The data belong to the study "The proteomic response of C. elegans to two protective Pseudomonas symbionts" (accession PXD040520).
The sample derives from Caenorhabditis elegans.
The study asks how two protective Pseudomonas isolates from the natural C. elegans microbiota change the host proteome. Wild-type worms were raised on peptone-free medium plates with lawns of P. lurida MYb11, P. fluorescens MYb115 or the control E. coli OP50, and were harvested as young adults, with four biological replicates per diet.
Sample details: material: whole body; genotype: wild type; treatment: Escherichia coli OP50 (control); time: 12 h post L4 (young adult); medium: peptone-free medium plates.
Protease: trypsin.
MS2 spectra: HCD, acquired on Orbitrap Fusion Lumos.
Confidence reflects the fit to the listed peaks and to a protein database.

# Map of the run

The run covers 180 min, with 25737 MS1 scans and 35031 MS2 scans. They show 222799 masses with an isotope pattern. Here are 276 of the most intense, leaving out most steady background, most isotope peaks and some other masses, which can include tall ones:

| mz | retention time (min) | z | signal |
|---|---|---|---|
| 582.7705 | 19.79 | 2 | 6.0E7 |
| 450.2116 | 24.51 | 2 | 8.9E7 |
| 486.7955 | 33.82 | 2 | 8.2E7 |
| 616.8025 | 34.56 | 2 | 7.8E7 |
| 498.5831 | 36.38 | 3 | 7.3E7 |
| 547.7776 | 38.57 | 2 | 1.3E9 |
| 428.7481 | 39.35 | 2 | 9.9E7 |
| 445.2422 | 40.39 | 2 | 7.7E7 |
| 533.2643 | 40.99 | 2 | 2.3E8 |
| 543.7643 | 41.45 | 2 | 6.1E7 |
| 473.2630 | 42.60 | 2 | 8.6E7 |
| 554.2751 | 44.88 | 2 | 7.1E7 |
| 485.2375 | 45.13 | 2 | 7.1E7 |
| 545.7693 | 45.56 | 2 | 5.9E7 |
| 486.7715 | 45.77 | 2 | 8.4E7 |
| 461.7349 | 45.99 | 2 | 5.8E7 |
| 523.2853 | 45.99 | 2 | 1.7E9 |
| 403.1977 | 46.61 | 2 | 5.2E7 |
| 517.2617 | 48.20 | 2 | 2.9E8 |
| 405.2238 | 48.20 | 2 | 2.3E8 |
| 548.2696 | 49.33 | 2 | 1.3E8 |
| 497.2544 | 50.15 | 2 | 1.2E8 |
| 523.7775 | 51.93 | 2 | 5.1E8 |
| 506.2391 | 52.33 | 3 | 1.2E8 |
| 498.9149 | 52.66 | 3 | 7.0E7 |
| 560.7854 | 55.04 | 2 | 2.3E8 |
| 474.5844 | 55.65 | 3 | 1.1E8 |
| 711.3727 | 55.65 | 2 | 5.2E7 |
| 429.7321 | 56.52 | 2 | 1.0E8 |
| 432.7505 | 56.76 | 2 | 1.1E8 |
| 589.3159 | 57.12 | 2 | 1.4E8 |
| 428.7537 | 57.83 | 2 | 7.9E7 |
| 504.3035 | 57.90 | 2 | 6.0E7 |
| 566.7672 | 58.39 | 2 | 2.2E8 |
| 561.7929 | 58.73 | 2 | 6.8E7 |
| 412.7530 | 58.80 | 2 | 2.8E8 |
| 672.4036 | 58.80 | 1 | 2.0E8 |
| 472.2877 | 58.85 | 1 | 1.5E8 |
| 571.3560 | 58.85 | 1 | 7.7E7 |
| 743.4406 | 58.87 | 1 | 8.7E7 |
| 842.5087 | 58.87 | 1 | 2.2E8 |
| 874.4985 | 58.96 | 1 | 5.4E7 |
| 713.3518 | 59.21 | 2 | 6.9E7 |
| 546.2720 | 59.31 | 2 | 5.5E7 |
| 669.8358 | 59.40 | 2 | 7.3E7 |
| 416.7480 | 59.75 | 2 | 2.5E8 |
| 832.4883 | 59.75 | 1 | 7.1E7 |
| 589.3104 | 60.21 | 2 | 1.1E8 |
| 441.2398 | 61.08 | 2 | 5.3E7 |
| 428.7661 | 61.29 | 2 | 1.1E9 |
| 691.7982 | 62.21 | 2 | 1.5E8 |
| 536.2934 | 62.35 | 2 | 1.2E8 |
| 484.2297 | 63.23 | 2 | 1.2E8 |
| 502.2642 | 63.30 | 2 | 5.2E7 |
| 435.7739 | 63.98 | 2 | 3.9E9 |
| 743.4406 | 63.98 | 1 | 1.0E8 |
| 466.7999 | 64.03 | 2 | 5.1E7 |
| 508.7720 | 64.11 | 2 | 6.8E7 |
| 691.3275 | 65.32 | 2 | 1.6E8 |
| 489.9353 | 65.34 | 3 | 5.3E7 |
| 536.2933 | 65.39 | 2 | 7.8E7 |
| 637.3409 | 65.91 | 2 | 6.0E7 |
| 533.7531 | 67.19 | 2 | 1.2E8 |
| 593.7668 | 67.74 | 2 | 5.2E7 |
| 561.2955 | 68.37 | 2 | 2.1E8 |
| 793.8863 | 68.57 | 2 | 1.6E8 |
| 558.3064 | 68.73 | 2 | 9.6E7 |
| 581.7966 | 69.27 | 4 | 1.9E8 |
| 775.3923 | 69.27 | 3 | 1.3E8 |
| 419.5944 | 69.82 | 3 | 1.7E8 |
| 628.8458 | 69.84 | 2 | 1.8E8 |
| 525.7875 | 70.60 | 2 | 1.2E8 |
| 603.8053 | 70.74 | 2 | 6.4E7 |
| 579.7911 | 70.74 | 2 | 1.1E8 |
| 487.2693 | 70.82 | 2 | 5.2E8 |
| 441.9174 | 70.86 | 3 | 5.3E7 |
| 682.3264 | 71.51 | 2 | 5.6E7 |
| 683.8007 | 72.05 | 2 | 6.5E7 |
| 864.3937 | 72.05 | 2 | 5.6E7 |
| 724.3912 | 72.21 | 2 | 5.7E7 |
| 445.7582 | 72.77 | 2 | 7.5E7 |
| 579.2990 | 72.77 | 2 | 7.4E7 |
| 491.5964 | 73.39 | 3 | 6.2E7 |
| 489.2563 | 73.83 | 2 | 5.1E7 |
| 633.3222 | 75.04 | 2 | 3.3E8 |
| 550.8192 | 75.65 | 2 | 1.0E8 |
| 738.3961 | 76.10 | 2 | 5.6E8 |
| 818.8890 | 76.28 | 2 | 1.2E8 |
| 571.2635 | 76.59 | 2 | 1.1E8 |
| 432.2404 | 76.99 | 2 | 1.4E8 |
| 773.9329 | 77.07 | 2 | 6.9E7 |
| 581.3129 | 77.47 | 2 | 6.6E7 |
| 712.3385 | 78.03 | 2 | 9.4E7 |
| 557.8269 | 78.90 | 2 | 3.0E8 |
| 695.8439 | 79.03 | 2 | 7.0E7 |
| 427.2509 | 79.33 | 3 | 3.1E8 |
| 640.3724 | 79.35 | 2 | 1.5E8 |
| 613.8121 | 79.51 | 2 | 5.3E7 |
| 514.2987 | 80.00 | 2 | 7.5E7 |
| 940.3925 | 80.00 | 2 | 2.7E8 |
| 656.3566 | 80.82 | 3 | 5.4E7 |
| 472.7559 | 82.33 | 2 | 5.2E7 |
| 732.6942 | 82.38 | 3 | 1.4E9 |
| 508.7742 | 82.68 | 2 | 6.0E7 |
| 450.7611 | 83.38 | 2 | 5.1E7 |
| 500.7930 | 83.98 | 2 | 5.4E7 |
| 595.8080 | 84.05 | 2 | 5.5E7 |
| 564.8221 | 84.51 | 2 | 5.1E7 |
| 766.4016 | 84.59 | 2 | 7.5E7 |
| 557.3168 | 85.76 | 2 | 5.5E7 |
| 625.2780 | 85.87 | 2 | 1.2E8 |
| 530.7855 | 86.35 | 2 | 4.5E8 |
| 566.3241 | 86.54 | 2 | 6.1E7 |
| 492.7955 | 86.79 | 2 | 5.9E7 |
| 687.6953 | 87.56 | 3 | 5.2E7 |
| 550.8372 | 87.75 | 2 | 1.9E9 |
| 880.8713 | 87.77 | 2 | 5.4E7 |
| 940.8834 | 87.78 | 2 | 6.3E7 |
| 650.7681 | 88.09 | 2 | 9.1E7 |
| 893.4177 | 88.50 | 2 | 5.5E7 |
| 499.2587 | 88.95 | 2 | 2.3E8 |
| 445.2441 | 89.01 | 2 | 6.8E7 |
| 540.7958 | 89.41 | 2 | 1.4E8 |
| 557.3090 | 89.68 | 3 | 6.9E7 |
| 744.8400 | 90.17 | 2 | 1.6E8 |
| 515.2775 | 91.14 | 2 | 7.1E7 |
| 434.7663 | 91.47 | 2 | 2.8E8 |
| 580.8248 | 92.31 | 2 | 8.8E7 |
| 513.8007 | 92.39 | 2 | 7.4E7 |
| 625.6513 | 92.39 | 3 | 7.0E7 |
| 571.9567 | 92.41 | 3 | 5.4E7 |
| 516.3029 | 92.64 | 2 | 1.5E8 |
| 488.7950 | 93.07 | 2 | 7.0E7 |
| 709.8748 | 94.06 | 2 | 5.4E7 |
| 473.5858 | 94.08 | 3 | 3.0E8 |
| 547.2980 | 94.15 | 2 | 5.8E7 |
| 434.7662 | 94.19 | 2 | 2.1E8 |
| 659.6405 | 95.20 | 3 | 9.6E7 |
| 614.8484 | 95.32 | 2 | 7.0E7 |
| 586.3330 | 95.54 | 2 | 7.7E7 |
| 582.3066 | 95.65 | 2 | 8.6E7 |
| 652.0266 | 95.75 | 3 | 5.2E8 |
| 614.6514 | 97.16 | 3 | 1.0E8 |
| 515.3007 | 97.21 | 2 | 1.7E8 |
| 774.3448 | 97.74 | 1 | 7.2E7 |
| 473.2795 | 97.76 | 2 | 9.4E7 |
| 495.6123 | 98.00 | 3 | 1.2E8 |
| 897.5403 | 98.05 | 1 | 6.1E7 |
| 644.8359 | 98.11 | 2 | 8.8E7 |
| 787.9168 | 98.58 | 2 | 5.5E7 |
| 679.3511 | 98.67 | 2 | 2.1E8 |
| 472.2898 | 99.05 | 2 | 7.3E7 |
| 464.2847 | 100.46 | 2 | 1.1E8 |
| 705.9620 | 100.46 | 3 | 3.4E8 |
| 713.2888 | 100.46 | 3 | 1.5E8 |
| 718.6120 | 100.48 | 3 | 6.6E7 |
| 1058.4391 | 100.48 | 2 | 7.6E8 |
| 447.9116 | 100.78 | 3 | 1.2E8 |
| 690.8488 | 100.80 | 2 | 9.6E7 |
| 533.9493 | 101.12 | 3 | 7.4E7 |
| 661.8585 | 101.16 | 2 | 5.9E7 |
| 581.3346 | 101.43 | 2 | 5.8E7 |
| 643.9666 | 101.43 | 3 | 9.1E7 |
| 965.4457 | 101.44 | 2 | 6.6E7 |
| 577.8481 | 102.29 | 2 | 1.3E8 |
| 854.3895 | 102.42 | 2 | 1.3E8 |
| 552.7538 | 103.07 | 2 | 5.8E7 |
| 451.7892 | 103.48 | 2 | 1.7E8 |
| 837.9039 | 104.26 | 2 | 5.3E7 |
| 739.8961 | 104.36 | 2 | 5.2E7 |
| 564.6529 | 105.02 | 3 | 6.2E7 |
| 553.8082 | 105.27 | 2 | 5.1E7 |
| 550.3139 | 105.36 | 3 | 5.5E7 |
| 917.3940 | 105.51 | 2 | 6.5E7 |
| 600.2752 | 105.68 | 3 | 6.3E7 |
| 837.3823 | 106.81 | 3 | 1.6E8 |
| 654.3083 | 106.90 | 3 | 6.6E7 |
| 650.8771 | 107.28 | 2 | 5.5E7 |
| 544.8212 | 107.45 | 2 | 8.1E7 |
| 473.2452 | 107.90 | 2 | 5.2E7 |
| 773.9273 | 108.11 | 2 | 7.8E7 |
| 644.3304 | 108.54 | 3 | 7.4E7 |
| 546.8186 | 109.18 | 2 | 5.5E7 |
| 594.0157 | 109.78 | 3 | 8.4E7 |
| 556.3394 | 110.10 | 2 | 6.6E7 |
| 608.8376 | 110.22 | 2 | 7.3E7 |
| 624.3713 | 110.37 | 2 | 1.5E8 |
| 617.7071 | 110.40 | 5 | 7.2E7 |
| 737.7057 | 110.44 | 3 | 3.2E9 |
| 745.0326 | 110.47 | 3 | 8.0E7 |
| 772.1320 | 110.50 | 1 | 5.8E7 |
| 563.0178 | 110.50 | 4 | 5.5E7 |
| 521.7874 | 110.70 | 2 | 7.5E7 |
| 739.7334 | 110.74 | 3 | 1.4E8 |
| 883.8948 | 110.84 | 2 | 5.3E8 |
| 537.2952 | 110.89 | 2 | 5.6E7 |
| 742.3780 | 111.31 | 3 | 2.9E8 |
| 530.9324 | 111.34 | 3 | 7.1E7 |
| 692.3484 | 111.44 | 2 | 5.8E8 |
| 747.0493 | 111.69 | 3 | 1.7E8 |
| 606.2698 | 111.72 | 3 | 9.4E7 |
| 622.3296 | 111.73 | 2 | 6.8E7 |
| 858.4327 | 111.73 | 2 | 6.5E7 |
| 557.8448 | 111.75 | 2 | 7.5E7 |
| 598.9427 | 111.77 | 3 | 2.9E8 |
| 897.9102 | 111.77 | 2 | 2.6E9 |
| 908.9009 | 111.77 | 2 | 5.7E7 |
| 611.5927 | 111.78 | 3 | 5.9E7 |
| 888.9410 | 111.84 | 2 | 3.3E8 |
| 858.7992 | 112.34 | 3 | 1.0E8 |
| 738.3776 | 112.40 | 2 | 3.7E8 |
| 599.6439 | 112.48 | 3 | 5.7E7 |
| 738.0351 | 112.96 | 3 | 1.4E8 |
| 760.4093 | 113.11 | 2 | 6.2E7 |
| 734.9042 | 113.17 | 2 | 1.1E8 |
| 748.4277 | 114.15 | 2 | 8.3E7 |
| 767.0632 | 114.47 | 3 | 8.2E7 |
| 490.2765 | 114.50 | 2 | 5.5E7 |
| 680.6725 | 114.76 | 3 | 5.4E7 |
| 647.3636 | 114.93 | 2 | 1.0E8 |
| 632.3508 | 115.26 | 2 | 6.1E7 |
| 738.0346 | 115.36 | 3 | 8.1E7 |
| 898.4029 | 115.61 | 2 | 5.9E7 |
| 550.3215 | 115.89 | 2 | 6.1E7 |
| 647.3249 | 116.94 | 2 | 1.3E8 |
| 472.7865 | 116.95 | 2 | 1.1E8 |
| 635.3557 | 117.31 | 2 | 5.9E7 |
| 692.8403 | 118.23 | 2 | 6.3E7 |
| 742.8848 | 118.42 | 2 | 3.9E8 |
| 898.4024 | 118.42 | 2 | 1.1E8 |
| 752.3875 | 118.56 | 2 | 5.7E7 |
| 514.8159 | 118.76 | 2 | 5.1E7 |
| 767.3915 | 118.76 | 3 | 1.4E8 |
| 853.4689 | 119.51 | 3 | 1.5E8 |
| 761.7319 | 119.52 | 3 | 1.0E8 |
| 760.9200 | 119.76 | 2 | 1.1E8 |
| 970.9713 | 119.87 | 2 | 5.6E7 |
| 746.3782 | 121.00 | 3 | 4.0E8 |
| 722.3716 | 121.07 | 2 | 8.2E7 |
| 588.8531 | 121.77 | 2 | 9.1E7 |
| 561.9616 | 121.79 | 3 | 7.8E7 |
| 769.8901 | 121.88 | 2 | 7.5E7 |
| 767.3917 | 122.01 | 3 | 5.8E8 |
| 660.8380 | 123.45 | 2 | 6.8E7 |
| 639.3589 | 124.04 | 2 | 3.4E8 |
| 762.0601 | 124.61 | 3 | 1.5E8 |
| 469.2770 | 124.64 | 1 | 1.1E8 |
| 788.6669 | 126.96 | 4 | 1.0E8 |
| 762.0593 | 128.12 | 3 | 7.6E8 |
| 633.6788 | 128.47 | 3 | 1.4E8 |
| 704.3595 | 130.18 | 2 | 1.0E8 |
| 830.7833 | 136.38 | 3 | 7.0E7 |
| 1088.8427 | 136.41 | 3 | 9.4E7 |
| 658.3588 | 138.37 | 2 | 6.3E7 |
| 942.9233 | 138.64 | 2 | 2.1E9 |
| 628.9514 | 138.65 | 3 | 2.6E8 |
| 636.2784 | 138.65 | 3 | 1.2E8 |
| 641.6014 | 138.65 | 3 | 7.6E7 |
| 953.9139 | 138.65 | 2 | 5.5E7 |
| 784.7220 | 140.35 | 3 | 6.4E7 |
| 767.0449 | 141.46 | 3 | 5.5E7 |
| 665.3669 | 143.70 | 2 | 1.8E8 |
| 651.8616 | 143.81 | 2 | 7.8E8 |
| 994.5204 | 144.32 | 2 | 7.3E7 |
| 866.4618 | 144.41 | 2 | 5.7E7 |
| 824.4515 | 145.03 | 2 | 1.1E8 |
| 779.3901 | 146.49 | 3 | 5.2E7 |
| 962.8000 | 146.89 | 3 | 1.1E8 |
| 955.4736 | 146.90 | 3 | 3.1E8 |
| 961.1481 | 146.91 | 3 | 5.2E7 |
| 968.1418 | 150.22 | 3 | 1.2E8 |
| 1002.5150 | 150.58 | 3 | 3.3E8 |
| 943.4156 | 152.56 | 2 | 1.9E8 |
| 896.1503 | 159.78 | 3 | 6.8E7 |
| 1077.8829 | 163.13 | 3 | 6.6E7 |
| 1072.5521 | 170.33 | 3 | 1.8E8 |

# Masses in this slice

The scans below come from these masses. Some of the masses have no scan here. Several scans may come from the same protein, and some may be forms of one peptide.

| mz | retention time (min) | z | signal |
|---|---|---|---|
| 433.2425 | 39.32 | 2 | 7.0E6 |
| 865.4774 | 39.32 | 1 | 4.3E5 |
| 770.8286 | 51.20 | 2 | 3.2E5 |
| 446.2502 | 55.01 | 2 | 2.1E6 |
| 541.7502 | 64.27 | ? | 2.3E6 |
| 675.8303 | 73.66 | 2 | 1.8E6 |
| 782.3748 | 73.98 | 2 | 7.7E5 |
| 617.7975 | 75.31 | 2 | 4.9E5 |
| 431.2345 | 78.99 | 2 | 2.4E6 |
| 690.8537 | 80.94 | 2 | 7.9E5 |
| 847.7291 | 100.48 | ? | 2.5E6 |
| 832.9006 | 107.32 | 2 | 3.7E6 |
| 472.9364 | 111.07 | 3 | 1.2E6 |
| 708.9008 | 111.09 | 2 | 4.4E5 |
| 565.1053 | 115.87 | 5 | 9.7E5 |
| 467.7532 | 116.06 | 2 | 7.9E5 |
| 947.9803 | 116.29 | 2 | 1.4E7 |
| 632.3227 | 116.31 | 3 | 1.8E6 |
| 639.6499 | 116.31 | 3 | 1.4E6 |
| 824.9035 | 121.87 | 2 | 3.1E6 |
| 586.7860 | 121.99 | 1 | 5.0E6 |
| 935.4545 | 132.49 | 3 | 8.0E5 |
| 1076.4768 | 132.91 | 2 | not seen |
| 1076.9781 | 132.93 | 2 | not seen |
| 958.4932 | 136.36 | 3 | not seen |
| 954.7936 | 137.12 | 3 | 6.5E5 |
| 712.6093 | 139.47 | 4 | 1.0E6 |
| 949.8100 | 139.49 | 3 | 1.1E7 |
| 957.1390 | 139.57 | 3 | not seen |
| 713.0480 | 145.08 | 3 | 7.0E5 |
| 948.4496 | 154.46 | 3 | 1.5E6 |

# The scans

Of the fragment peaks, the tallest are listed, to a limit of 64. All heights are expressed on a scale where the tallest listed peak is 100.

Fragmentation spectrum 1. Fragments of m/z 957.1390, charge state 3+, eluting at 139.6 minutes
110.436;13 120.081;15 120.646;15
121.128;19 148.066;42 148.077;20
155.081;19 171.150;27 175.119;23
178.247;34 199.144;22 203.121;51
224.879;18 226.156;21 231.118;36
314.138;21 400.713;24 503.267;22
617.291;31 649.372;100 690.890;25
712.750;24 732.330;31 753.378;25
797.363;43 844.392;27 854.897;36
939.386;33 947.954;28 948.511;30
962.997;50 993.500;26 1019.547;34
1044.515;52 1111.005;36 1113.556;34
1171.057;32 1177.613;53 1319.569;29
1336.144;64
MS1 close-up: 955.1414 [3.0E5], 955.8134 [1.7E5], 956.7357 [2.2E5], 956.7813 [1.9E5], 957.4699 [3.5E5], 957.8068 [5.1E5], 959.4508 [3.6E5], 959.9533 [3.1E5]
Ion assignments: a2 171.150 | y1 175.119 | b2 199.144 | y5 649.372 | b16²⁺ 797.363 | y8 948.511 | y20²⁺ 962.997 | y9 1019.547 | y21²⁺ 1044.515 | b23²⁺ 1111.005 | y11 1177.613 | y26²⁺ 1336.144
Candidate: VVTTEDHYAAGGIGEAVSAALADYPTIR with a sodium ion in place of a proton (+21.982 Da); the site is not settled - 40%

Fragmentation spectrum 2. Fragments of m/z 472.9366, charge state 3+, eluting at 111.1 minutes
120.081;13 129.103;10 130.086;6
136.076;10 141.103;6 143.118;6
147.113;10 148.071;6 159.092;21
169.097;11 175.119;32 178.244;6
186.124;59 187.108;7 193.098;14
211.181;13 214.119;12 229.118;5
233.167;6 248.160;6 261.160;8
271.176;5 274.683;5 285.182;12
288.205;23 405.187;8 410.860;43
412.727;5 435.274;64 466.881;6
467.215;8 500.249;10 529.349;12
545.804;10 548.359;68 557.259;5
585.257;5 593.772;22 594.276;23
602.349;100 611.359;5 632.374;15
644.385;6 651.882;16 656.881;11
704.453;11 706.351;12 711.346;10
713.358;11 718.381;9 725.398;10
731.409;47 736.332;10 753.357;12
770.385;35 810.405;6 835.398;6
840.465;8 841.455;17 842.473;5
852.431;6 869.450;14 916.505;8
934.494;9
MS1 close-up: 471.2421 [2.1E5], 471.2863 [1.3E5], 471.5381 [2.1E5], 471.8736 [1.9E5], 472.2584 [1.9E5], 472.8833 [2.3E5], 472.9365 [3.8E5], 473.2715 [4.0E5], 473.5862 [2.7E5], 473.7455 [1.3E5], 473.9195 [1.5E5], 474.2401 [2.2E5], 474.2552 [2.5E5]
Ion assignments: imm F 120.081 | y1 175.119 | a2 186.124 | b2 214.119 | internal-LF-CO 233.167 | internal-LF 261.160 | y2-NH3 271.176 | y4²⁺ 274.683 | y2 288.205 | y3 435.274 | internal-LRDD 500.249 | y9²⁺ 545.804 | y4 548.359 | y10²⁺ 602.349 | y11²⁺ 651.882 | y6 704.453 | b6 713.358 | b7-NH3 753.357 | b7 770.385 | a8 841.455 | b8-NH3 852.431 | b8 869.450 | y8 934.494
Candidate: NVLRDDGVLFLR - 99%

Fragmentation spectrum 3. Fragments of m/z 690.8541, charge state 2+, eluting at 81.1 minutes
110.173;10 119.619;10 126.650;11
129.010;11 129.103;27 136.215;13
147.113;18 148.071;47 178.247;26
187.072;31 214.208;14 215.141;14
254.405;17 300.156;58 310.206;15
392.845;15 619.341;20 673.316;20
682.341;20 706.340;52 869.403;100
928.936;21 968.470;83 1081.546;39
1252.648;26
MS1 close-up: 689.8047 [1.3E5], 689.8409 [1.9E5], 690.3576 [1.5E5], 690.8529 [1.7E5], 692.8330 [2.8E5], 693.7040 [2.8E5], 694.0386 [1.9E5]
Ion assignments: y1-H2O 129.103 | y1 147.113 | b2 187.072 | b3 300.156 | prec-NH3²⁺ 682.341 | y7 706.340 | y8 869.403 | y9 968.470 | y10 1081.546
Candidate: EGILVYGETSQGK - 99%

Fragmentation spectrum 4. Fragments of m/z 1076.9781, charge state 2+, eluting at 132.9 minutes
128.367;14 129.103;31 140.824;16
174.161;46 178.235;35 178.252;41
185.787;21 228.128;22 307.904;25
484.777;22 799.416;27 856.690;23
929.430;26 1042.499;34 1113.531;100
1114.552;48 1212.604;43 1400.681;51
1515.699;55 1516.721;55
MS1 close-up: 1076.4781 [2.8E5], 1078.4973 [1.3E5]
Ion assignments: y7 799.416 | y9 1042.499 | y10 1113.531 | y11 1212.604 | y13 1400.681 | y14 1515.699
Candidate: GYDSDVDSTVANEFTSAAFR picked at isotope +1 - 90%

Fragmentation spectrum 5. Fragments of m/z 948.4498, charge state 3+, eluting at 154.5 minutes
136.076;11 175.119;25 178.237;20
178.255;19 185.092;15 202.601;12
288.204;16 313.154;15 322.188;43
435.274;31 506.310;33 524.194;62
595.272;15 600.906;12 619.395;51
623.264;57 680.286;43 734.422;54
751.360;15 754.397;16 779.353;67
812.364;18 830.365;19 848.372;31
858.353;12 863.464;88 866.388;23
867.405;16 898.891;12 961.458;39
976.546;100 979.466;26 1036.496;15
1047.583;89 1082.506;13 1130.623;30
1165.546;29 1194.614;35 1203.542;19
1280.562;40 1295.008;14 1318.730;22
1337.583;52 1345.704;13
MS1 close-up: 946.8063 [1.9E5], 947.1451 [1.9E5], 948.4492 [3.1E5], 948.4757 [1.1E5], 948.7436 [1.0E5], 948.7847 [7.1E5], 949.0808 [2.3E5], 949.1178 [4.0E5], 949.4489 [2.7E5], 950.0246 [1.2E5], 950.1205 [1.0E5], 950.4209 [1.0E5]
Ion assignments: y1 175.119 | internal-PS 185.092 | internal-PSQ 313.154 | y2 322.188 | y3 435.274 | y4 506.310 | b5 524.194 | a6 595.272 | y5 619.395 | b6 623.264 | b7 680.286 | y6 734.422 | a8 751.360 | b8 779.353 | b9-H2O 848.372 | y7 863.464 | b9 866.388 | b18²⁺ 898.891 | b10-H2O 961.458 | y8 976.546 | b10 979.466 | b11 1036.496 | y9 1047.583 | y10-CH4SO 1130.623 | b12 1165.546 | y10 1194.614 | b13 1280.562 | b14 1337.583
Candidate: C[Pyro-carbamidomethyl]VGSHVGVSIGEDGPSQM[Oxidation]ALEDLAIFR - 70%

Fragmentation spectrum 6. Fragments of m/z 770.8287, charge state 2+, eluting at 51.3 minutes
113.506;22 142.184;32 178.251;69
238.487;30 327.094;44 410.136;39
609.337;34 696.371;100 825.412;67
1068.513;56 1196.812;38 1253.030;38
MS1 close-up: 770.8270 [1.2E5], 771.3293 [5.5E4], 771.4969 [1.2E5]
Ion assignments: b3-NH3 327.094 | y5 609.337 | y6 696.371 | y7 825.412 | y9 1068.513
Candidate: NNDENEESSAYLR - 90%

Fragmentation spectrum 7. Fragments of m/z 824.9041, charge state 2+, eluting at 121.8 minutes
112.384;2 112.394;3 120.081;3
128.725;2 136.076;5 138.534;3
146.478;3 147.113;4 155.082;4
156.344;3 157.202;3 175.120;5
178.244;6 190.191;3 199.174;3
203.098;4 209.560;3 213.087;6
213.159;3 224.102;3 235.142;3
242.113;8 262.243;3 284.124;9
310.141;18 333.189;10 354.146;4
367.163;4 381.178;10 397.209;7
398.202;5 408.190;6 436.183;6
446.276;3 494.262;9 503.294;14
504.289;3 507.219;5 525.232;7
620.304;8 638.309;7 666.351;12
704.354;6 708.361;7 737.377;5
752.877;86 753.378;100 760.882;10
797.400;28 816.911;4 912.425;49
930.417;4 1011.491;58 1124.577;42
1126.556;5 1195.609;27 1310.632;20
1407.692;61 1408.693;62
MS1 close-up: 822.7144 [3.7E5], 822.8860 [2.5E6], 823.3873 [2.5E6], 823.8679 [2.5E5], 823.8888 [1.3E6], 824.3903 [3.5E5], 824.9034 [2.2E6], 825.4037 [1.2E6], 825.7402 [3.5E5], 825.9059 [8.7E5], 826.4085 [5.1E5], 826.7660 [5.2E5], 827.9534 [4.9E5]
Ion assignments: imm Y 136.076 | internal-GP 155.082 | y1 175.120 | internal-PD 213.087 | internal-LV 213.159 | b3-H2O 224.102 | b3 242.113 | internal-PDA 284.124 | internal-PPD 310.141 | y3 333.189 | internal-GPPD 367.163 | internal-PPDA 381.178 | internal-PDAL 397.209 | b5-H2O 436.183 | y4 446.276 | internal-PPDAL 494.262 | y5 503.294 | b6-H2O 507.219 | b6 525.232 | b7-H2O 620.304 | b7 638.309 | y6 666.351 | y13²⁺ 704.354 | b8 737.377 | y14²⁺ 752.877 | y14²⁺ M+1 753.378 | y7 797.400 | y8 912.425 | y9 1011.491 | y10 1124.577 | y11 1195.609 | y12 1310.632 | y13 1407.692 | y13 M+1 1408.693
Candidate: SGPPDALVDMYGISAR - 99%

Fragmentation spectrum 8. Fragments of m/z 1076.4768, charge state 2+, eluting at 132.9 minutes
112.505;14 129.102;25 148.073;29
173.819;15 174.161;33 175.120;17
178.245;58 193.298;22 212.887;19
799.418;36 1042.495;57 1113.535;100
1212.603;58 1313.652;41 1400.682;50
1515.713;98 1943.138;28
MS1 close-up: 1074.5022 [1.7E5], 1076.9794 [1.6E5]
Ion assignments: y1 175.120 | y7 799.418 | y9 1042.495 | y10 1113.535 | y11 1212.603 | y12 1313.652 | y13 1400.682 | y14 1515.713
Candidate: GYDSDVDSTVANEFTSAAFR - 90%

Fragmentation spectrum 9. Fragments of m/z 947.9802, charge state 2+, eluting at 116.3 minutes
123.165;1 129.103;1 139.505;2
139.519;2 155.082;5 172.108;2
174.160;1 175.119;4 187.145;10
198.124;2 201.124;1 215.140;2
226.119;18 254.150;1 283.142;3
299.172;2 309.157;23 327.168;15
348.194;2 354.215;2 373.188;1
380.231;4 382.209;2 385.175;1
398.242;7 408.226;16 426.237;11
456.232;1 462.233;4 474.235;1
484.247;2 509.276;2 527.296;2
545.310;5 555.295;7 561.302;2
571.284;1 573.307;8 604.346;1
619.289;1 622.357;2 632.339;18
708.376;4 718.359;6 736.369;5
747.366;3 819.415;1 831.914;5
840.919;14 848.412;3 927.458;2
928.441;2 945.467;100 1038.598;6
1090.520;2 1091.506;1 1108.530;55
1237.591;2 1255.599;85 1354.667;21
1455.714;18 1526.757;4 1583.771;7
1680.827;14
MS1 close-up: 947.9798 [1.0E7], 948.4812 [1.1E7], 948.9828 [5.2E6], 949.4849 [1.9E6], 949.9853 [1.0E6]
Ion assignments: internal-PG 155.082 | y1 175.119 | a2 187.145 | internal-TV 201.124 | b2 215.140 | internal-PGA 226.119 | internal-PGAT 327.168 | internal-TVF 348.194 | internal-PTDA 385.175 | internal-PGATV 426.237 | y4 462.233 | y5 561.302 | internal-PGATVF 573.307 | b7-H2O 622.357 | y6 632.339 | y7 747.366 | y16-H2O²⁺ 831.914 | y16²⁺ 840.919 | y8 848.412 | y9-H2O 927.458 | y9-NH3 928.441 | y9 945.467 | y10-H2O 1090.520 | y10-NH3 1091.506 | y10 1108.530 | y11-H2O 1237.591 | y11 1255.599 | y12 1354.667 | y13 1455.714 | y14 1526.757 | y15 1583.771 | y16 1680.827
Candidate: TIPGATVFYPTDAVSAER - 99%

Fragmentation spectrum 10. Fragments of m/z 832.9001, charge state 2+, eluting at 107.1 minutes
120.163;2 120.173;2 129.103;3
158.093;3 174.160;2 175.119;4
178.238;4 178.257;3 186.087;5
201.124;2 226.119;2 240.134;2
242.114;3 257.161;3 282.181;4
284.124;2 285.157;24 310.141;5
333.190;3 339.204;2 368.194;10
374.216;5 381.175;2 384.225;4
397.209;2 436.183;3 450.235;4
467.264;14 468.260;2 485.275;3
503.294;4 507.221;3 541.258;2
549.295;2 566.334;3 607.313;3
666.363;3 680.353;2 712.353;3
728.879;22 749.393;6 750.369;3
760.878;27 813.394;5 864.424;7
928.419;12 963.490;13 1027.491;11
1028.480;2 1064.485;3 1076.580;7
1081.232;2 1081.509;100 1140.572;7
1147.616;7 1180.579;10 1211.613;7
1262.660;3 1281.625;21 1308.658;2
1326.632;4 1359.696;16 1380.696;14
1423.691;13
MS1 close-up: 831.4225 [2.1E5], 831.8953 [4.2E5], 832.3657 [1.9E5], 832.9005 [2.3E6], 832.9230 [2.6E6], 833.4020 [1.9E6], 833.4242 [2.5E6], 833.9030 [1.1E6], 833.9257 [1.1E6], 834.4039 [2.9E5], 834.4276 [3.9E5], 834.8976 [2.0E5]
Against scan 7, the neutral mass is about 15.99 Da heavier. Recurring here: that scan's b3, y1, y3, y5 and y6. Shifted by that mass: that scan's y7 to 813.394, y8 to 928.419, y9 to 1027.491, y10 to 1140.572, y11 to 1211.613.
Ion assignments: y1-NH3 158.093 | y1 175.119 | b3 242.114 | internal-PDA 284.124 | internal-PPD 310.141 | y3 333.190 | internal-PPDA 381.175 | internal-PDAL 397.209 | b5-H2O 436.183 | y5 503.294 | b6-H2O 507.221 | y6 666.363 | y13-CH4SO²⁺ 680.353 | y13²⁺ 712.353 | y14-CH4SO²⁺ 728.879 | y7-CH4SO 749.393 | y14²⁺ 760.878 | y7 813.394 | y8-CH4SO 864.424 | y8 928.419 | y9-CH4SO 963.490 | y9 1027.491 | y10-CH4SO 1076.580 | y10 1140.572 | y11-CH4SO 1147.616 | y11 1211.613 | y12 1326.632 | y13-CH4SO 1359.696 | y13 1423.691
Candidate: SGPPDALVDM[Oxidation]YGISAR - 99%
Probably mixed in: NAVVTVPAYFNDAQR, 2+, precursor 832.92. Ions: b2 186.087 | b3 285.157 | y3 374.216 | b4 384.225 | b5 485.275 | y9 1081.509 | y10 1180.579 | y11 1281.625 | y12 1380.696

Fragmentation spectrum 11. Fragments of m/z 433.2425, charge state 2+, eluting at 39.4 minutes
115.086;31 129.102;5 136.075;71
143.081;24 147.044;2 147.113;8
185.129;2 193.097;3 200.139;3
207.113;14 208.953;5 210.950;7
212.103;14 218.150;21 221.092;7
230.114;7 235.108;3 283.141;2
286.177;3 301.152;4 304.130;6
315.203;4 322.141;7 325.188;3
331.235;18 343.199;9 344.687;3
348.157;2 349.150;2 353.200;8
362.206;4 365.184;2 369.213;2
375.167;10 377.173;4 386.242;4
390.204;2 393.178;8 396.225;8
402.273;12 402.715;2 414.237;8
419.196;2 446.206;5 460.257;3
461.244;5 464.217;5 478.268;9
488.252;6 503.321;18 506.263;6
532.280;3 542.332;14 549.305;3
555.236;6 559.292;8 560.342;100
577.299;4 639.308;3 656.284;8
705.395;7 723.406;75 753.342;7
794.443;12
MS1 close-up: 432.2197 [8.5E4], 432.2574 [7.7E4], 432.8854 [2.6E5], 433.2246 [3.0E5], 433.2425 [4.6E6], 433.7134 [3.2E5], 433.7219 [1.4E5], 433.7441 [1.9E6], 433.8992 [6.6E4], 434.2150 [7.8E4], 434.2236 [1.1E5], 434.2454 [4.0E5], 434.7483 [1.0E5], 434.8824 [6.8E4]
Ion assignments: a2 115.086 | y1-H2O 129.102 | imm Y 136.075 | b2 143.081 | y1 147.113 | internal-AL 185.129 | internal-YG-CO 193.097 | y2-H2O 200.139 | internal-AY-CO 207.113 | internal-GTA-H2O 212.103 | y2 218.150 | internal-YG 221.092 | internal-GTA 230.114 | internal-AY 235.108 | internal-TAL 286.177 | internal-YGT-H2O 304.130 | internal-YGT 322.141 | y3 331.235 | internal-GTAL 343.199 | y7-H2O²⁺ 353.200 | y7²⁺ 362.206 | internal-AYGT 393.178 | y4 402.273 | b5-H2O 446.206 | b5 464.217 | y5 503.321 | y6-H2O 542.332 | y6 560.342 | y7-H2O 705.395 | y7 723.406 | y8 794.443
Candidate: AAYGTALAK - 99%

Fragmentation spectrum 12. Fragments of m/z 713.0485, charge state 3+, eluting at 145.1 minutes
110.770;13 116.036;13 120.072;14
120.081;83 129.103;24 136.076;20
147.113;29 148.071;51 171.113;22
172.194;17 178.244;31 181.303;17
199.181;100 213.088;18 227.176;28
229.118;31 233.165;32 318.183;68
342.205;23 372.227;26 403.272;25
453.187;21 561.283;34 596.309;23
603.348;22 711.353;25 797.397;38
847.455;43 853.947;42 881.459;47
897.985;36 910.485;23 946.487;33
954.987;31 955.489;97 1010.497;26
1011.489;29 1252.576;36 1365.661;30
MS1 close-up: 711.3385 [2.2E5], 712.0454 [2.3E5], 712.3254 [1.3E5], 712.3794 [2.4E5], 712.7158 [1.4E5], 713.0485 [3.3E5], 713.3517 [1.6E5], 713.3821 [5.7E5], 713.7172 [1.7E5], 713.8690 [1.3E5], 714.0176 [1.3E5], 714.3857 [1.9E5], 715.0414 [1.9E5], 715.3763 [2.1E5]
Ion assignments: imm F 120.081 | y1-H2O 129.103 | y1 147.113 | b2 171.113 | b3 318.183 | internal-ILD 342.205 | y3 372.227 | y5 596.309 | y6 711.353 | y14²⁺ 797.397 | y15²⁺ 853.947 | y8 881.459 | y16²⁺ 910.485 | y9 1010.497 | y11 1252.576 | y12 1365.661
Candidate: LGFILDLLNQEGIDHSPQK - 99%

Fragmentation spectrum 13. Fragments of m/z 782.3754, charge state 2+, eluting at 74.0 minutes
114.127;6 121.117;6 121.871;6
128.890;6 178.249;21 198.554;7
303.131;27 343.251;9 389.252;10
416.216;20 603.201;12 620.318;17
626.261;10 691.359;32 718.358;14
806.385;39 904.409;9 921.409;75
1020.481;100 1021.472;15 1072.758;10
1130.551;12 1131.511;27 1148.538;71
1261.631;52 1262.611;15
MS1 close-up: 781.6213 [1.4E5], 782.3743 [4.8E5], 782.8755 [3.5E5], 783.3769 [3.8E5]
Ion assignments: b3 303.131 | y3 389.252 | b4 416.216 | y5 620.318 | y6 691.359 | y7 806.385 | y8 921.409 | y9 1020.481 | y10-NH3 1131.511 | y10 1148.538 | y11 1261.631
Candidate: SSQLQVDDAAC[Carbamidomethyl]TIR - 99%

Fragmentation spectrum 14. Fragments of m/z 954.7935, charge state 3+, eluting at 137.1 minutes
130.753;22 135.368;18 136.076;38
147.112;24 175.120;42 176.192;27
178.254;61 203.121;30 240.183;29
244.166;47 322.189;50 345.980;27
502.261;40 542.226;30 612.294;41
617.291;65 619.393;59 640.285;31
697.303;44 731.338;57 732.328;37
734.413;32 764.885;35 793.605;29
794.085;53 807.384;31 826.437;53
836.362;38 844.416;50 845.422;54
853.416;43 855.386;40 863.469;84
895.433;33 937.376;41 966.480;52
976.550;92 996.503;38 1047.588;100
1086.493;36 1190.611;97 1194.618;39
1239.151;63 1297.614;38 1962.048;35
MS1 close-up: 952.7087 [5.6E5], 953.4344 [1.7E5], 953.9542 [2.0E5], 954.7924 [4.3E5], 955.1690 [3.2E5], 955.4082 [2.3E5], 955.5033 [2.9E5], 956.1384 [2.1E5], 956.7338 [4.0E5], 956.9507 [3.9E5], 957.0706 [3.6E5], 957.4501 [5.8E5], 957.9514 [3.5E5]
Ion assignments: y1 175.120 | y2 322.189 | a6 612.294 | y5 619.393 | b6 640.285 | b7 697.303 | y6 734.413 | y7 863.469 | y16-H2O²⁺ 895.433 | y8 976.550 | b10 996.503 | y9 1047.588 | y10 1194.618
Candidate: C[Carbamidomethyl]VGSHVGVSIGEDGPSQM[Oxidation]ALEDLAIFR picked at isotope +2 - 90%

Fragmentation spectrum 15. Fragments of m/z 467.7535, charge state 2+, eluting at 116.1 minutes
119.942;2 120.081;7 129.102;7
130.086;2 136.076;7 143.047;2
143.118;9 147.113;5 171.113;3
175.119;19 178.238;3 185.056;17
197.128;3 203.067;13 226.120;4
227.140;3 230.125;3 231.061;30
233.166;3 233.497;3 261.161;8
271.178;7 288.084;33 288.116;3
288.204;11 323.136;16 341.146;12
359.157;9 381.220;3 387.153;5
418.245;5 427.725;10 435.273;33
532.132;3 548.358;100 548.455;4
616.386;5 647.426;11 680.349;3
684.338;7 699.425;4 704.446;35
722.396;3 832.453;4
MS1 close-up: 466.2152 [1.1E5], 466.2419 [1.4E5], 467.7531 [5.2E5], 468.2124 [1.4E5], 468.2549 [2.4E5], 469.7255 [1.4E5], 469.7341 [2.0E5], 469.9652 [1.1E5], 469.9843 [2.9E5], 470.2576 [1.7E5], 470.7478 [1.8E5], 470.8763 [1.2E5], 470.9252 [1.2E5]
Compared with scan 2, the neutral mass is about 482.30 Da lighter. The peaks in common include that scan's y1, y2, y3, y4 and y6. Moved by the same mass: that scan's b6 to 231.061 (b2 here), b7 to 288.084 (b3 here), b8 to 387.153 (b4 here).
Ion assignments: imm F 120.081 | y1 175.119 | a2 203.067 | b2 231.061 | internal-LF-CO 233.166 | internal-LF 261.161 | y2-NH3 271.178 | b3 288.084 | y2 288.204 | a4 359.157 | b4 387.153 | y3-NH3 418.245 | y3 435.273 | y4 548.358 | y5 647.426 | y6 704.446
Candidate: DDGVLFLR - 99%

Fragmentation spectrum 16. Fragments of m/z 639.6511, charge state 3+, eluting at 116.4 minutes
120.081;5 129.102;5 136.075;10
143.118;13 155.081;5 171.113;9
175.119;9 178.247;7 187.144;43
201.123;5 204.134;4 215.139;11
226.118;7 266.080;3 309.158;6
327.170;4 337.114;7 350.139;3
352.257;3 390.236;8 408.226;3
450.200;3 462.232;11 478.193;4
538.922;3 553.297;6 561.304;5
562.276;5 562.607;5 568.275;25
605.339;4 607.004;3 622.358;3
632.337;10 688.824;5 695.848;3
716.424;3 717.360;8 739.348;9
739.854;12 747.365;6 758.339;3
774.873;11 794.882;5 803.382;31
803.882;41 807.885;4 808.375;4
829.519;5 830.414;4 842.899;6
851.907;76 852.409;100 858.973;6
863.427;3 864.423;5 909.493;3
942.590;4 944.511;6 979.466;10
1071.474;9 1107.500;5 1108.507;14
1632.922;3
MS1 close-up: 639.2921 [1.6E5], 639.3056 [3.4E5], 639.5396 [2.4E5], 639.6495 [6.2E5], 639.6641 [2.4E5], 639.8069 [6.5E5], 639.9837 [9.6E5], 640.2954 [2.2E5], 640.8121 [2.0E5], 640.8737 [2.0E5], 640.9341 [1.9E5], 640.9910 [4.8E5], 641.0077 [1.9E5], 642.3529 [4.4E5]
Ion assignments: no assignments
Candidate: unknown

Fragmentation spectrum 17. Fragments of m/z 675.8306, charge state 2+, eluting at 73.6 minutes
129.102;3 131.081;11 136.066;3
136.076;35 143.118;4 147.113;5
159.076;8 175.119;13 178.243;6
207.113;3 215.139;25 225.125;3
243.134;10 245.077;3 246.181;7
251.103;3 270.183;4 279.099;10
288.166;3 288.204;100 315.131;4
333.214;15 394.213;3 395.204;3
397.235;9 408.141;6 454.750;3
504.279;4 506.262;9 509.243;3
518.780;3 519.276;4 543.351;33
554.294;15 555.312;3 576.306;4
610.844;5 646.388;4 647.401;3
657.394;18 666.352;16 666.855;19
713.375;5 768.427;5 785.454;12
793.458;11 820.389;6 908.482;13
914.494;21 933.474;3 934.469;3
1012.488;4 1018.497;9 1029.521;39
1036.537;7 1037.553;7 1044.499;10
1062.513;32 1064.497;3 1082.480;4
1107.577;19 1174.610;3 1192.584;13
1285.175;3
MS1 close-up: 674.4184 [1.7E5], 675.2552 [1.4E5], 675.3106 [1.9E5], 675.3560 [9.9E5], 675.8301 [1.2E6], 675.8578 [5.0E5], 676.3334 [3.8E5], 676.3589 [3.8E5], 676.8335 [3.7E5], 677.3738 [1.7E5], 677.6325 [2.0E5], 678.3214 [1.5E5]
Ion assignments: y1-H2O 129.102 | a2 131.081 | imm Y 136.076 | y1 147.113 | b2 159.076 | y2 246.181 | y3 333.214 | internal-YDE 408.141 | y9-H2O²⁺ 506.262 | y5 543.351 | y6 657.394 | y7-NH3 768.427 | y7 785.454 | y8 914.494 | y9-NH3 1012.488 | y9 1029.521 | y10 1192.584
Candidate: SAYDEQNPLSVK - 99%

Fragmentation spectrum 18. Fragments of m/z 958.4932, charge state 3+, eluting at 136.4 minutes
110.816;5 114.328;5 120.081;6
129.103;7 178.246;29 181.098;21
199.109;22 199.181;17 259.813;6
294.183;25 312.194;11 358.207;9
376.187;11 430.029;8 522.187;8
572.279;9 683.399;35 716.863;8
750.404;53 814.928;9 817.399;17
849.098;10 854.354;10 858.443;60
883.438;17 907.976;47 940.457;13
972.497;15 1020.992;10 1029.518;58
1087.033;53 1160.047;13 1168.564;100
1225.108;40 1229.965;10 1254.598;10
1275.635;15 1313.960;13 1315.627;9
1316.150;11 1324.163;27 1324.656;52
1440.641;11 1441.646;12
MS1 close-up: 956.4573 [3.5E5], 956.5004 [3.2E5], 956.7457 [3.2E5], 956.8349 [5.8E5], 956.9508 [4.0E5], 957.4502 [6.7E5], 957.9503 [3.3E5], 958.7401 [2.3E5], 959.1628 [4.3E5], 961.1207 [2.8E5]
Ion assignments: imm F 120.081 | internal-PT-H2O 181.098 | internal-PT 199.109 | a2 199.181 | internal-LPT-H2O 294.183 | internal-LPT 312.194 | internal-YDNE 522.187 | y6 683.399 | y14²⁺ 750.404 | y15²⁺ 814.928 | y16²⁺ 858.443 | y17²⁺ 907.976 | y18²⁺ 972.497 | y19²⁺ 1029.518 | y20²⁺ 1087.033 | y21-NH3²⁺ 1160.047 | y21²⁺ 1168.564 | y22²⁺ 1225.108 | y23²⁺ 1275.635 | y24²⁺ 1324.163 | y24²⁺ M+1 1324.656
Candidate: LLPTIYDNEVSEPVGSLFTDARPSPR - 90%

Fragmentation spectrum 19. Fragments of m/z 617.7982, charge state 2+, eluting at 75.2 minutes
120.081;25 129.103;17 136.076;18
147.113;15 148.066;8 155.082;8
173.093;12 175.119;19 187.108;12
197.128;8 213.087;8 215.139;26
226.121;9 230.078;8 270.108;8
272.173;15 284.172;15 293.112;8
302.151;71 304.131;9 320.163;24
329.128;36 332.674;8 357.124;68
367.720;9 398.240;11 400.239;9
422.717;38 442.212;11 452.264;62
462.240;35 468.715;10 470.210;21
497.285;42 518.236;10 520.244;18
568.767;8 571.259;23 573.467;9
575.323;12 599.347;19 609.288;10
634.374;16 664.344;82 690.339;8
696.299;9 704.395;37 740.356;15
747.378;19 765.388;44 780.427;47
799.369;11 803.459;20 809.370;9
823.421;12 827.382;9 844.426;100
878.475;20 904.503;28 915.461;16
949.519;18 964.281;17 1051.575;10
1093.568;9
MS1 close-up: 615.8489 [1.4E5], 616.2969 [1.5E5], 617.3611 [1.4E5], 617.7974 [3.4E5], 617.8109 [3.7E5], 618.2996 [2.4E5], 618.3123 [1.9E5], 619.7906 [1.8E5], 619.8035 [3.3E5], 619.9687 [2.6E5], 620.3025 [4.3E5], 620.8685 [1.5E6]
Ion assignments: y1-H2O 129.103 | y1 147.113 | y2 284.172 | a3 329.128 | y6²⁺ 332.674 | b3 357.124 | a4 442.212 | y4 452.264 | b4 470.210 | internal-PDPAH 518.236 | b5 571.259 | prec-NH3²⁺ 609.288 | y6 664.344 | y7-H2O 747.378 | y7 765.388 | y8 878.475
Candidate: C[Carbamidomethyl]N[Ammonia-loss]VLTPDPAHK - 75%

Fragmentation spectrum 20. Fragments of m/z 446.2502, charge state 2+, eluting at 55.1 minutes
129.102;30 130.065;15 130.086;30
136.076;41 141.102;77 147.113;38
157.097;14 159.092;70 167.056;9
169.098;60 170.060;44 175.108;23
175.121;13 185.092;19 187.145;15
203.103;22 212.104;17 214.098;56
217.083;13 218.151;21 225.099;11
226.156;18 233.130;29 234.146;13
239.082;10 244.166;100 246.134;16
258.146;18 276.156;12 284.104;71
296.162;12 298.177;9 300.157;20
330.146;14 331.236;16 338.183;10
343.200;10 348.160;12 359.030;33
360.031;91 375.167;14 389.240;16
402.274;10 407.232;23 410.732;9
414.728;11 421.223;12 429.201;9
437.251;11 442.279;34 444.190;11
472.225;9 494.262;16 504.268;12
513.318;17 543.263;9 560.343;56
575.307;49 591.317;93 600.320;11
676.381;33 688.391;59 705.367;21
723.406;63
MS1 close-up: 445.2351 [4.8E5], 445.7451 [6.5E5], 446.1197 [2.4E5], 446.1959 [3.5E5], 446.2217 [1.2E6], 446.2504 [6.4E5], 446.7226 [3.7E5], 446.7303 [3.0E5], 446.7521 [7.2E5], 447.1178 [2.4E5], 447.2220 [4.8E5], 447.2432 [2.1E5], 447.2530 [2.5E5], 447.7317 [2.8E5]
Against scan 11, the neutral mass is about 26.02 Da heavier. Shared peaks include that scan's y1, y2, y3, y4, y6 and y7. Shifted by that mass: that scan's b2 to 169.098.
Ion assignments: y1-H2O 129.102 | y1-NH3 130.086 | imm Y 136.076 | a2 141.102 | y1 147.113 | b2 169.098 | y2 218.151 | y3 331.236 | internal-GTAL 343.200 | y4 402.274 | prec-H2O²⁺ 437.251 | b5-H2O 472.225 | b6-H2O 543.263 | y6 560.343 | y7 723.406
Candidate: [Delta:H(2)C(2)]-AAYGTALAK - 80%

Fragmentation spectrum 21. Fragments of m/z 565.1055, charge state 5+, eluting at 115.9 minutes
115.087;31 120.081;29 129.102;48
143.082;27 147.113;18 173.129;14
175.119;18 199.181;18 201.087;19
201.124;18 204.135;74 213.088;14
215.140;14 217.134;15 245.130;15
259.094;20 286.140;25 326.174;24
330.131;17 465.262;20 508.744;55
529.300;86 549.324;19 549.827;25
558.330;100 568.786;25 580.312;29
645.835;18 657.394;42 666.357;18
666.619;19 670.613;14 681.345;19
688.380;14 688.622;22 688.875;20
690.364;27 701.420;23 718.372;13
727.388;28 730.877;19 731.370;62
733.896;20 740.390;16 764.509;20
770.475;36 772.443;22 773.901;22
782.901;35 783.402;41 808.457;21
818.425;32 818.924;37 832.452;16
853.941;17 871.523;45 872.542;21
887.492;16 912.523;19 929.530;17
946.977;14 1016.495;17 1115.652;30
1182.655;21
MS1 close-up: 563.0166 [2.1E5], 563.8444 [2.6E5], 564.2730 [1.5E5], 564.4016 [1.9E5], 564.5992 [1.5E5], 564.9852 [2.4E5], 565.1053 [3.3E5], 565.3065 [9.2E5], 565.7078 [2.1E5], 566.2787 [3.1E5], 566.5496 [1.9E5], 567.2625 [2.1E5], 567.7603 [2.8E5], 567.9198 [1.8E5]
Ion assignments: a2 115.087 | imm F 120.081 | y1-H2O 129.102 | b2 143.082 | y1 147.113 | y2 204.135 | internal-LDG 286.140 | internal-IDP 326.174 | internal-AEE 330.131 | y5 529.300 | y10-H2O²⁺ 549.324 | y10-H2O²⁺ M+1 549.827 | y10²⁺ 558.330 | y6 657.394 | b13-H2O²⁺ 681.345 | b14-H2O²⁺ 730.877 | b14-NH3²⁺ 731.370 | y7 770.475 | y14²⁺ 772.443 | b16²⁺ 853.941 | y8 871.523 | y10 1115.652
Candidate: AAEELEKEGIHATVIDPFTIKPLDGK - 90%

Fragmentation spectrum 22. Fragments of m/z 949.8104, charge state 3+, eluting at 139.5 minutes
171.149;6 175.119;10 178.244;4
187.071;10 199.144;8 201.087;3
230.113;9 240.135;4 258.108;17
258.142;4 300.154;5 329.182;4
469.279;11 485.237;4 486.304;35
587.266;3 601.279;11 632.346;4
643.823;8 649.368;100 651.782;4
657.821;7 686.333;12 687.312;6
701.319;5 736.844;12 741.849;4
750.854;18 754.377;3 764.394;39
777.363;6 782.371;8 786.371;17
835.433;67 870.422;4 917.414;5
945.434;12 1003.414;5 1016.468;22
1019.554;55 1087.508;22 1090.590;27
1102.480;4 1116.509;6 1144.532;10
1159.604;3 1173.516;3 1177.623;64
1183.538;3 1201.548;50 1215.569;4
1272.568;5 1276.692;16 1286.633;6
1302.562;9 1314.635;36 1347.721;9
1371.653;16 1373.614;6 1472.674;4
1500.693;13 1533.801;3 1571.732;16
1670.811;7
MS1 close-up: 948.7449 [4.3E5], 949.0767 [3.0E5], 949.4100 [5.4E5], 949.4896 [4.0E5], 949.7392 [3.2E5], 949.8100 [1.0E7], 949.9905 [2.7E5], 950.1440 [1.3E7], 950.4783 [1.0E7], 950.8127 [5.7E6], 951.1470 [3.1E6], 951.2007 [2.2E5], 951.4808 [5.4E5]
Ion assignments: a2 171.149 | y1 175.119 | internal-GE 187.071 | b2 199.144 | internal-EA 201.087 | internal-SAA 230.113 | internal-GEA 258.108 | internal-IGE 300.154 | internal-AVSA 329.182 | y4-NH3 469.279 | y4 486.304 | b12²⁺ 601.279 | y5-NH3 632.346 | y5 649.368 | b13²⁺ 657.821 | b14²⁺ 686.333 | b15-H2O²⁺ 741.849 | b15²⁺ 750.854 | a7 754.377 | y6 764.394 | b16-H2O²⁺ 777.363 | b7 782.371 | b16²⁺ 786.371 | y7 835.433 | b18-H2O²⁺ 870.422 | b8 945.434 | b9 1016.468 | y9 1019.554 | b10 1087.508 | y10 1090.590 | b11 1144.532 | y11-H2O 1159.604 | y11 1177.623 | b12-H2O 1183.538 | b12 1201.548 | y12 1276.692 | a13 1286.633 | b13 1314.635 | y13 1347.721 | b14 1371.653 | b15 1500.693 | y15 1533.801 | b16 1571.732 | b17 1670.811
Candidate: VVTTEDHYAAGGIGEAVSAALADYPTIR - 99%

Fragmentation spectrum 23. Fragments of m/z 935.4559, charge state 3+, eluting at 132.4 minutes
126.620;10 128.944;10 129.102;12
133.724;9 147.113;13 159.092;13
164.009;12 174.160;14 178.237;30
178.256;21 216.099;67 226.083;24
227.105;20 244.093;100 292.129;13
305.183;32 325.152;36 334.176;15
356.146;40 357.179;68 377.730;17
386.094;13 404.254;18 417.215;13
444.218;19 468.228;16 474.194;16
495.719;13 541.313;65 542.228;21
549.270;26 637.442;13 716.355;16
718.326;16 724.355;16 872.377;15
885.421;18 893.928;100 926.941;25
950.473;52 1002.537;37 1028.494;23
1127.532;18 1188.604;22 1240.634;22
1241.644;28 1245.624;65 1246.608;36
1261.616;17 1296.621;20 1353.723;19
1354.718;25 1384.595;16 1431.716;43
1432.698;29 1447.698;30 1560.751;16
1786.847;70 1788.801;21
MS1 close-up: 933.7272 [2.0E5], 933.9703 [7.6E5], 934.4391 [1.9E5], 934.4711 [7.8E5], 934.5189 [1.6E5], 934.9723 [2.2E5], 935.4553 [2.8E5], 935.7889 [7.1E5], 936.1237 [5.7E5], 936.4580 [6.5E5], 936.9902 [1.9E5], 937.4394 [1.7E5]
Ion assignments: no assignments
Candidate: no peptide assigned

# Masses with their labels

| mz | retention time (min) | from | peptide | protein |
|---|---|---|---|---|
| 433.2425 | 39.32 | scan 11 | AAYGTALAK | tkt-1 |
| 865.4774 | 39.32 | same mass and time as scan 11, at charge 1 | AAYGTALAK | tkt-1 |
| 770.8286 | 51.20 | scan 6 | NNDENEESSAYLR | itx-1 |
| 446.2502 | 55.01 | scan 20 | [Delta:H(2)C(2)]-AAYGTALAK (uncertain) | tkt-1, if the peptide is right |
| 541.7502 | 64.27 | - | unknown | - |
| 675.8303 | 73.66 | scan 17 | SAYDEQNPLSVK | F14E5.2 |
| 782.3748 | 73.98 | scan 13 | SSQLQVDDAAC[Carbamidomethyl]TIR | itx-1 |
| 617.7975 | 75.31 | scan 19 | C[Carbamidomethyl]N[Ammonia-loss]VLTPDPAHK (uncertain) | F14E5.2, if the peptide is right |
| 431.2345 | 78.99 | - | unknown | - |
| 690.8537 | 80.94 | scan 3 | EGILVYGETSQGK | itx-1 |
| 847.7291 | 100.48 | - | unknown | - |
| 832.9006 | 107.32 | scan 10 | SGPPDALVDM[Oxidation]YGISAR | tkt-1 |
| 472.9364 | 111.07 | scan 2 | NVLRDDGVLFLR | inx-16 |
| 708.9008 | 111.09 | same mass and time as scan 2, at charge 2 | NVLRDDGVLFLR | inx-16 |
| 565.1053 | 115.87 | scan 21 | AAEELEKEGIHATVIDPFTIKPLDGK | tkt-1 |
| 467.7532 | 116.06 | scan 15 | DDGVLFLR | inx-16 |
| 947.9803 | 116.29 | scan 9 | TIPGATVFYPTDAVSAER | tkt-1 |
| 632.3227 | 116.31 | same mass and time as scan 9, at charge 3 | TIPGATVFYPTDAVSAER | tkt-1 |
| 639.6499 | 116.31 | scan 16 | unknown | - |
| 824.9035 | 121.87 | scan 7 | SGPPDALVDMYGISAR | tkt-1 |
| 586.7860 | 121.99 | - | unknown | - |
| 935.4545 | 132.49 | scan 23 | unknown | - |
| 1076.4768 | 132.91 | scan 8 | GYDSDVDSTVANEFTSAAFR | skpo-3 |
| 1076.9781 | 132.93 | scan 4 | GYDSDVDSTVANEFTSAAFR picked at isotope +1 | skpo-3 |
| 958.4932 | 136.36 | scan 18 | LLPTIYDNEVSEPVGSLFTDARPSPR | skpo-3 |
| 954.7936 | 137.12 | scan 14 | C[Carbamidomethyl]VGSHVGVSIGEDGPSQM[Oxidation]ALEDLAIFR picked at isotope +2 | tkt-1 |
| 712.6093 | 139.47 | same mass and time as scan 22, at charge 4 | VVTTEDHYAAGGIGEAVSAALADYPTIR | tkt-1 |
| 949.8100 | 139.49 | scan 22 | VVTTEDHYAAGGIGEAVSAALADYPTIR | tkt-1 |
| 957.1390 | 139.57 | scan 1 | VVTTEDHYAAGGIGEAVSAALADYPTIR + a sodium ion in place of a proton (+21.982 Da) (site open) (only a guess) | tkt-1, if the peptide is right |
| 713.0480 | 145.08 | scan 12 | LGFILDLLNQEGIDHSPQK | inx-16 |
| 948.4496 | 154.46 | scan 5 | C[Pyro-carbamidomethyl]VGSHVGVSIGEDGPSQM[Oxidation]ALEDLAIFR (uncertain) | tkt-1, if the peptide is right |

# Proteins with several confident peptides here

- Scans 2, 12 and 15: 3 peptides of Innexin-16 (inx-16, O61787). These scans cover residues 296-314 and 321-332 of its 372 residues.
- Scans 3, 6 and 13: 3 peptides of InTestinal NeureXin-like (itx-1, O45000). These scans cover residues 246-258, 284-296 and 999-1012 of its 1645 residues.
- Scans 4, 8 and 18: 2 peptides of peroxidase (skpo-3, H2KZ53). These scans cover residues 490-515 and 749-768 of its 1000 residues.
- Scans 7, 9, 10, 11, 14, 21 and 22: 6 peptides of transketolase (tkt-1, O17759). These scans cover residues 317-325, 410-454, 516-541, 554-581 and 593-608 of its 618 residues. Scans 1, 5 and 20 may belong here too.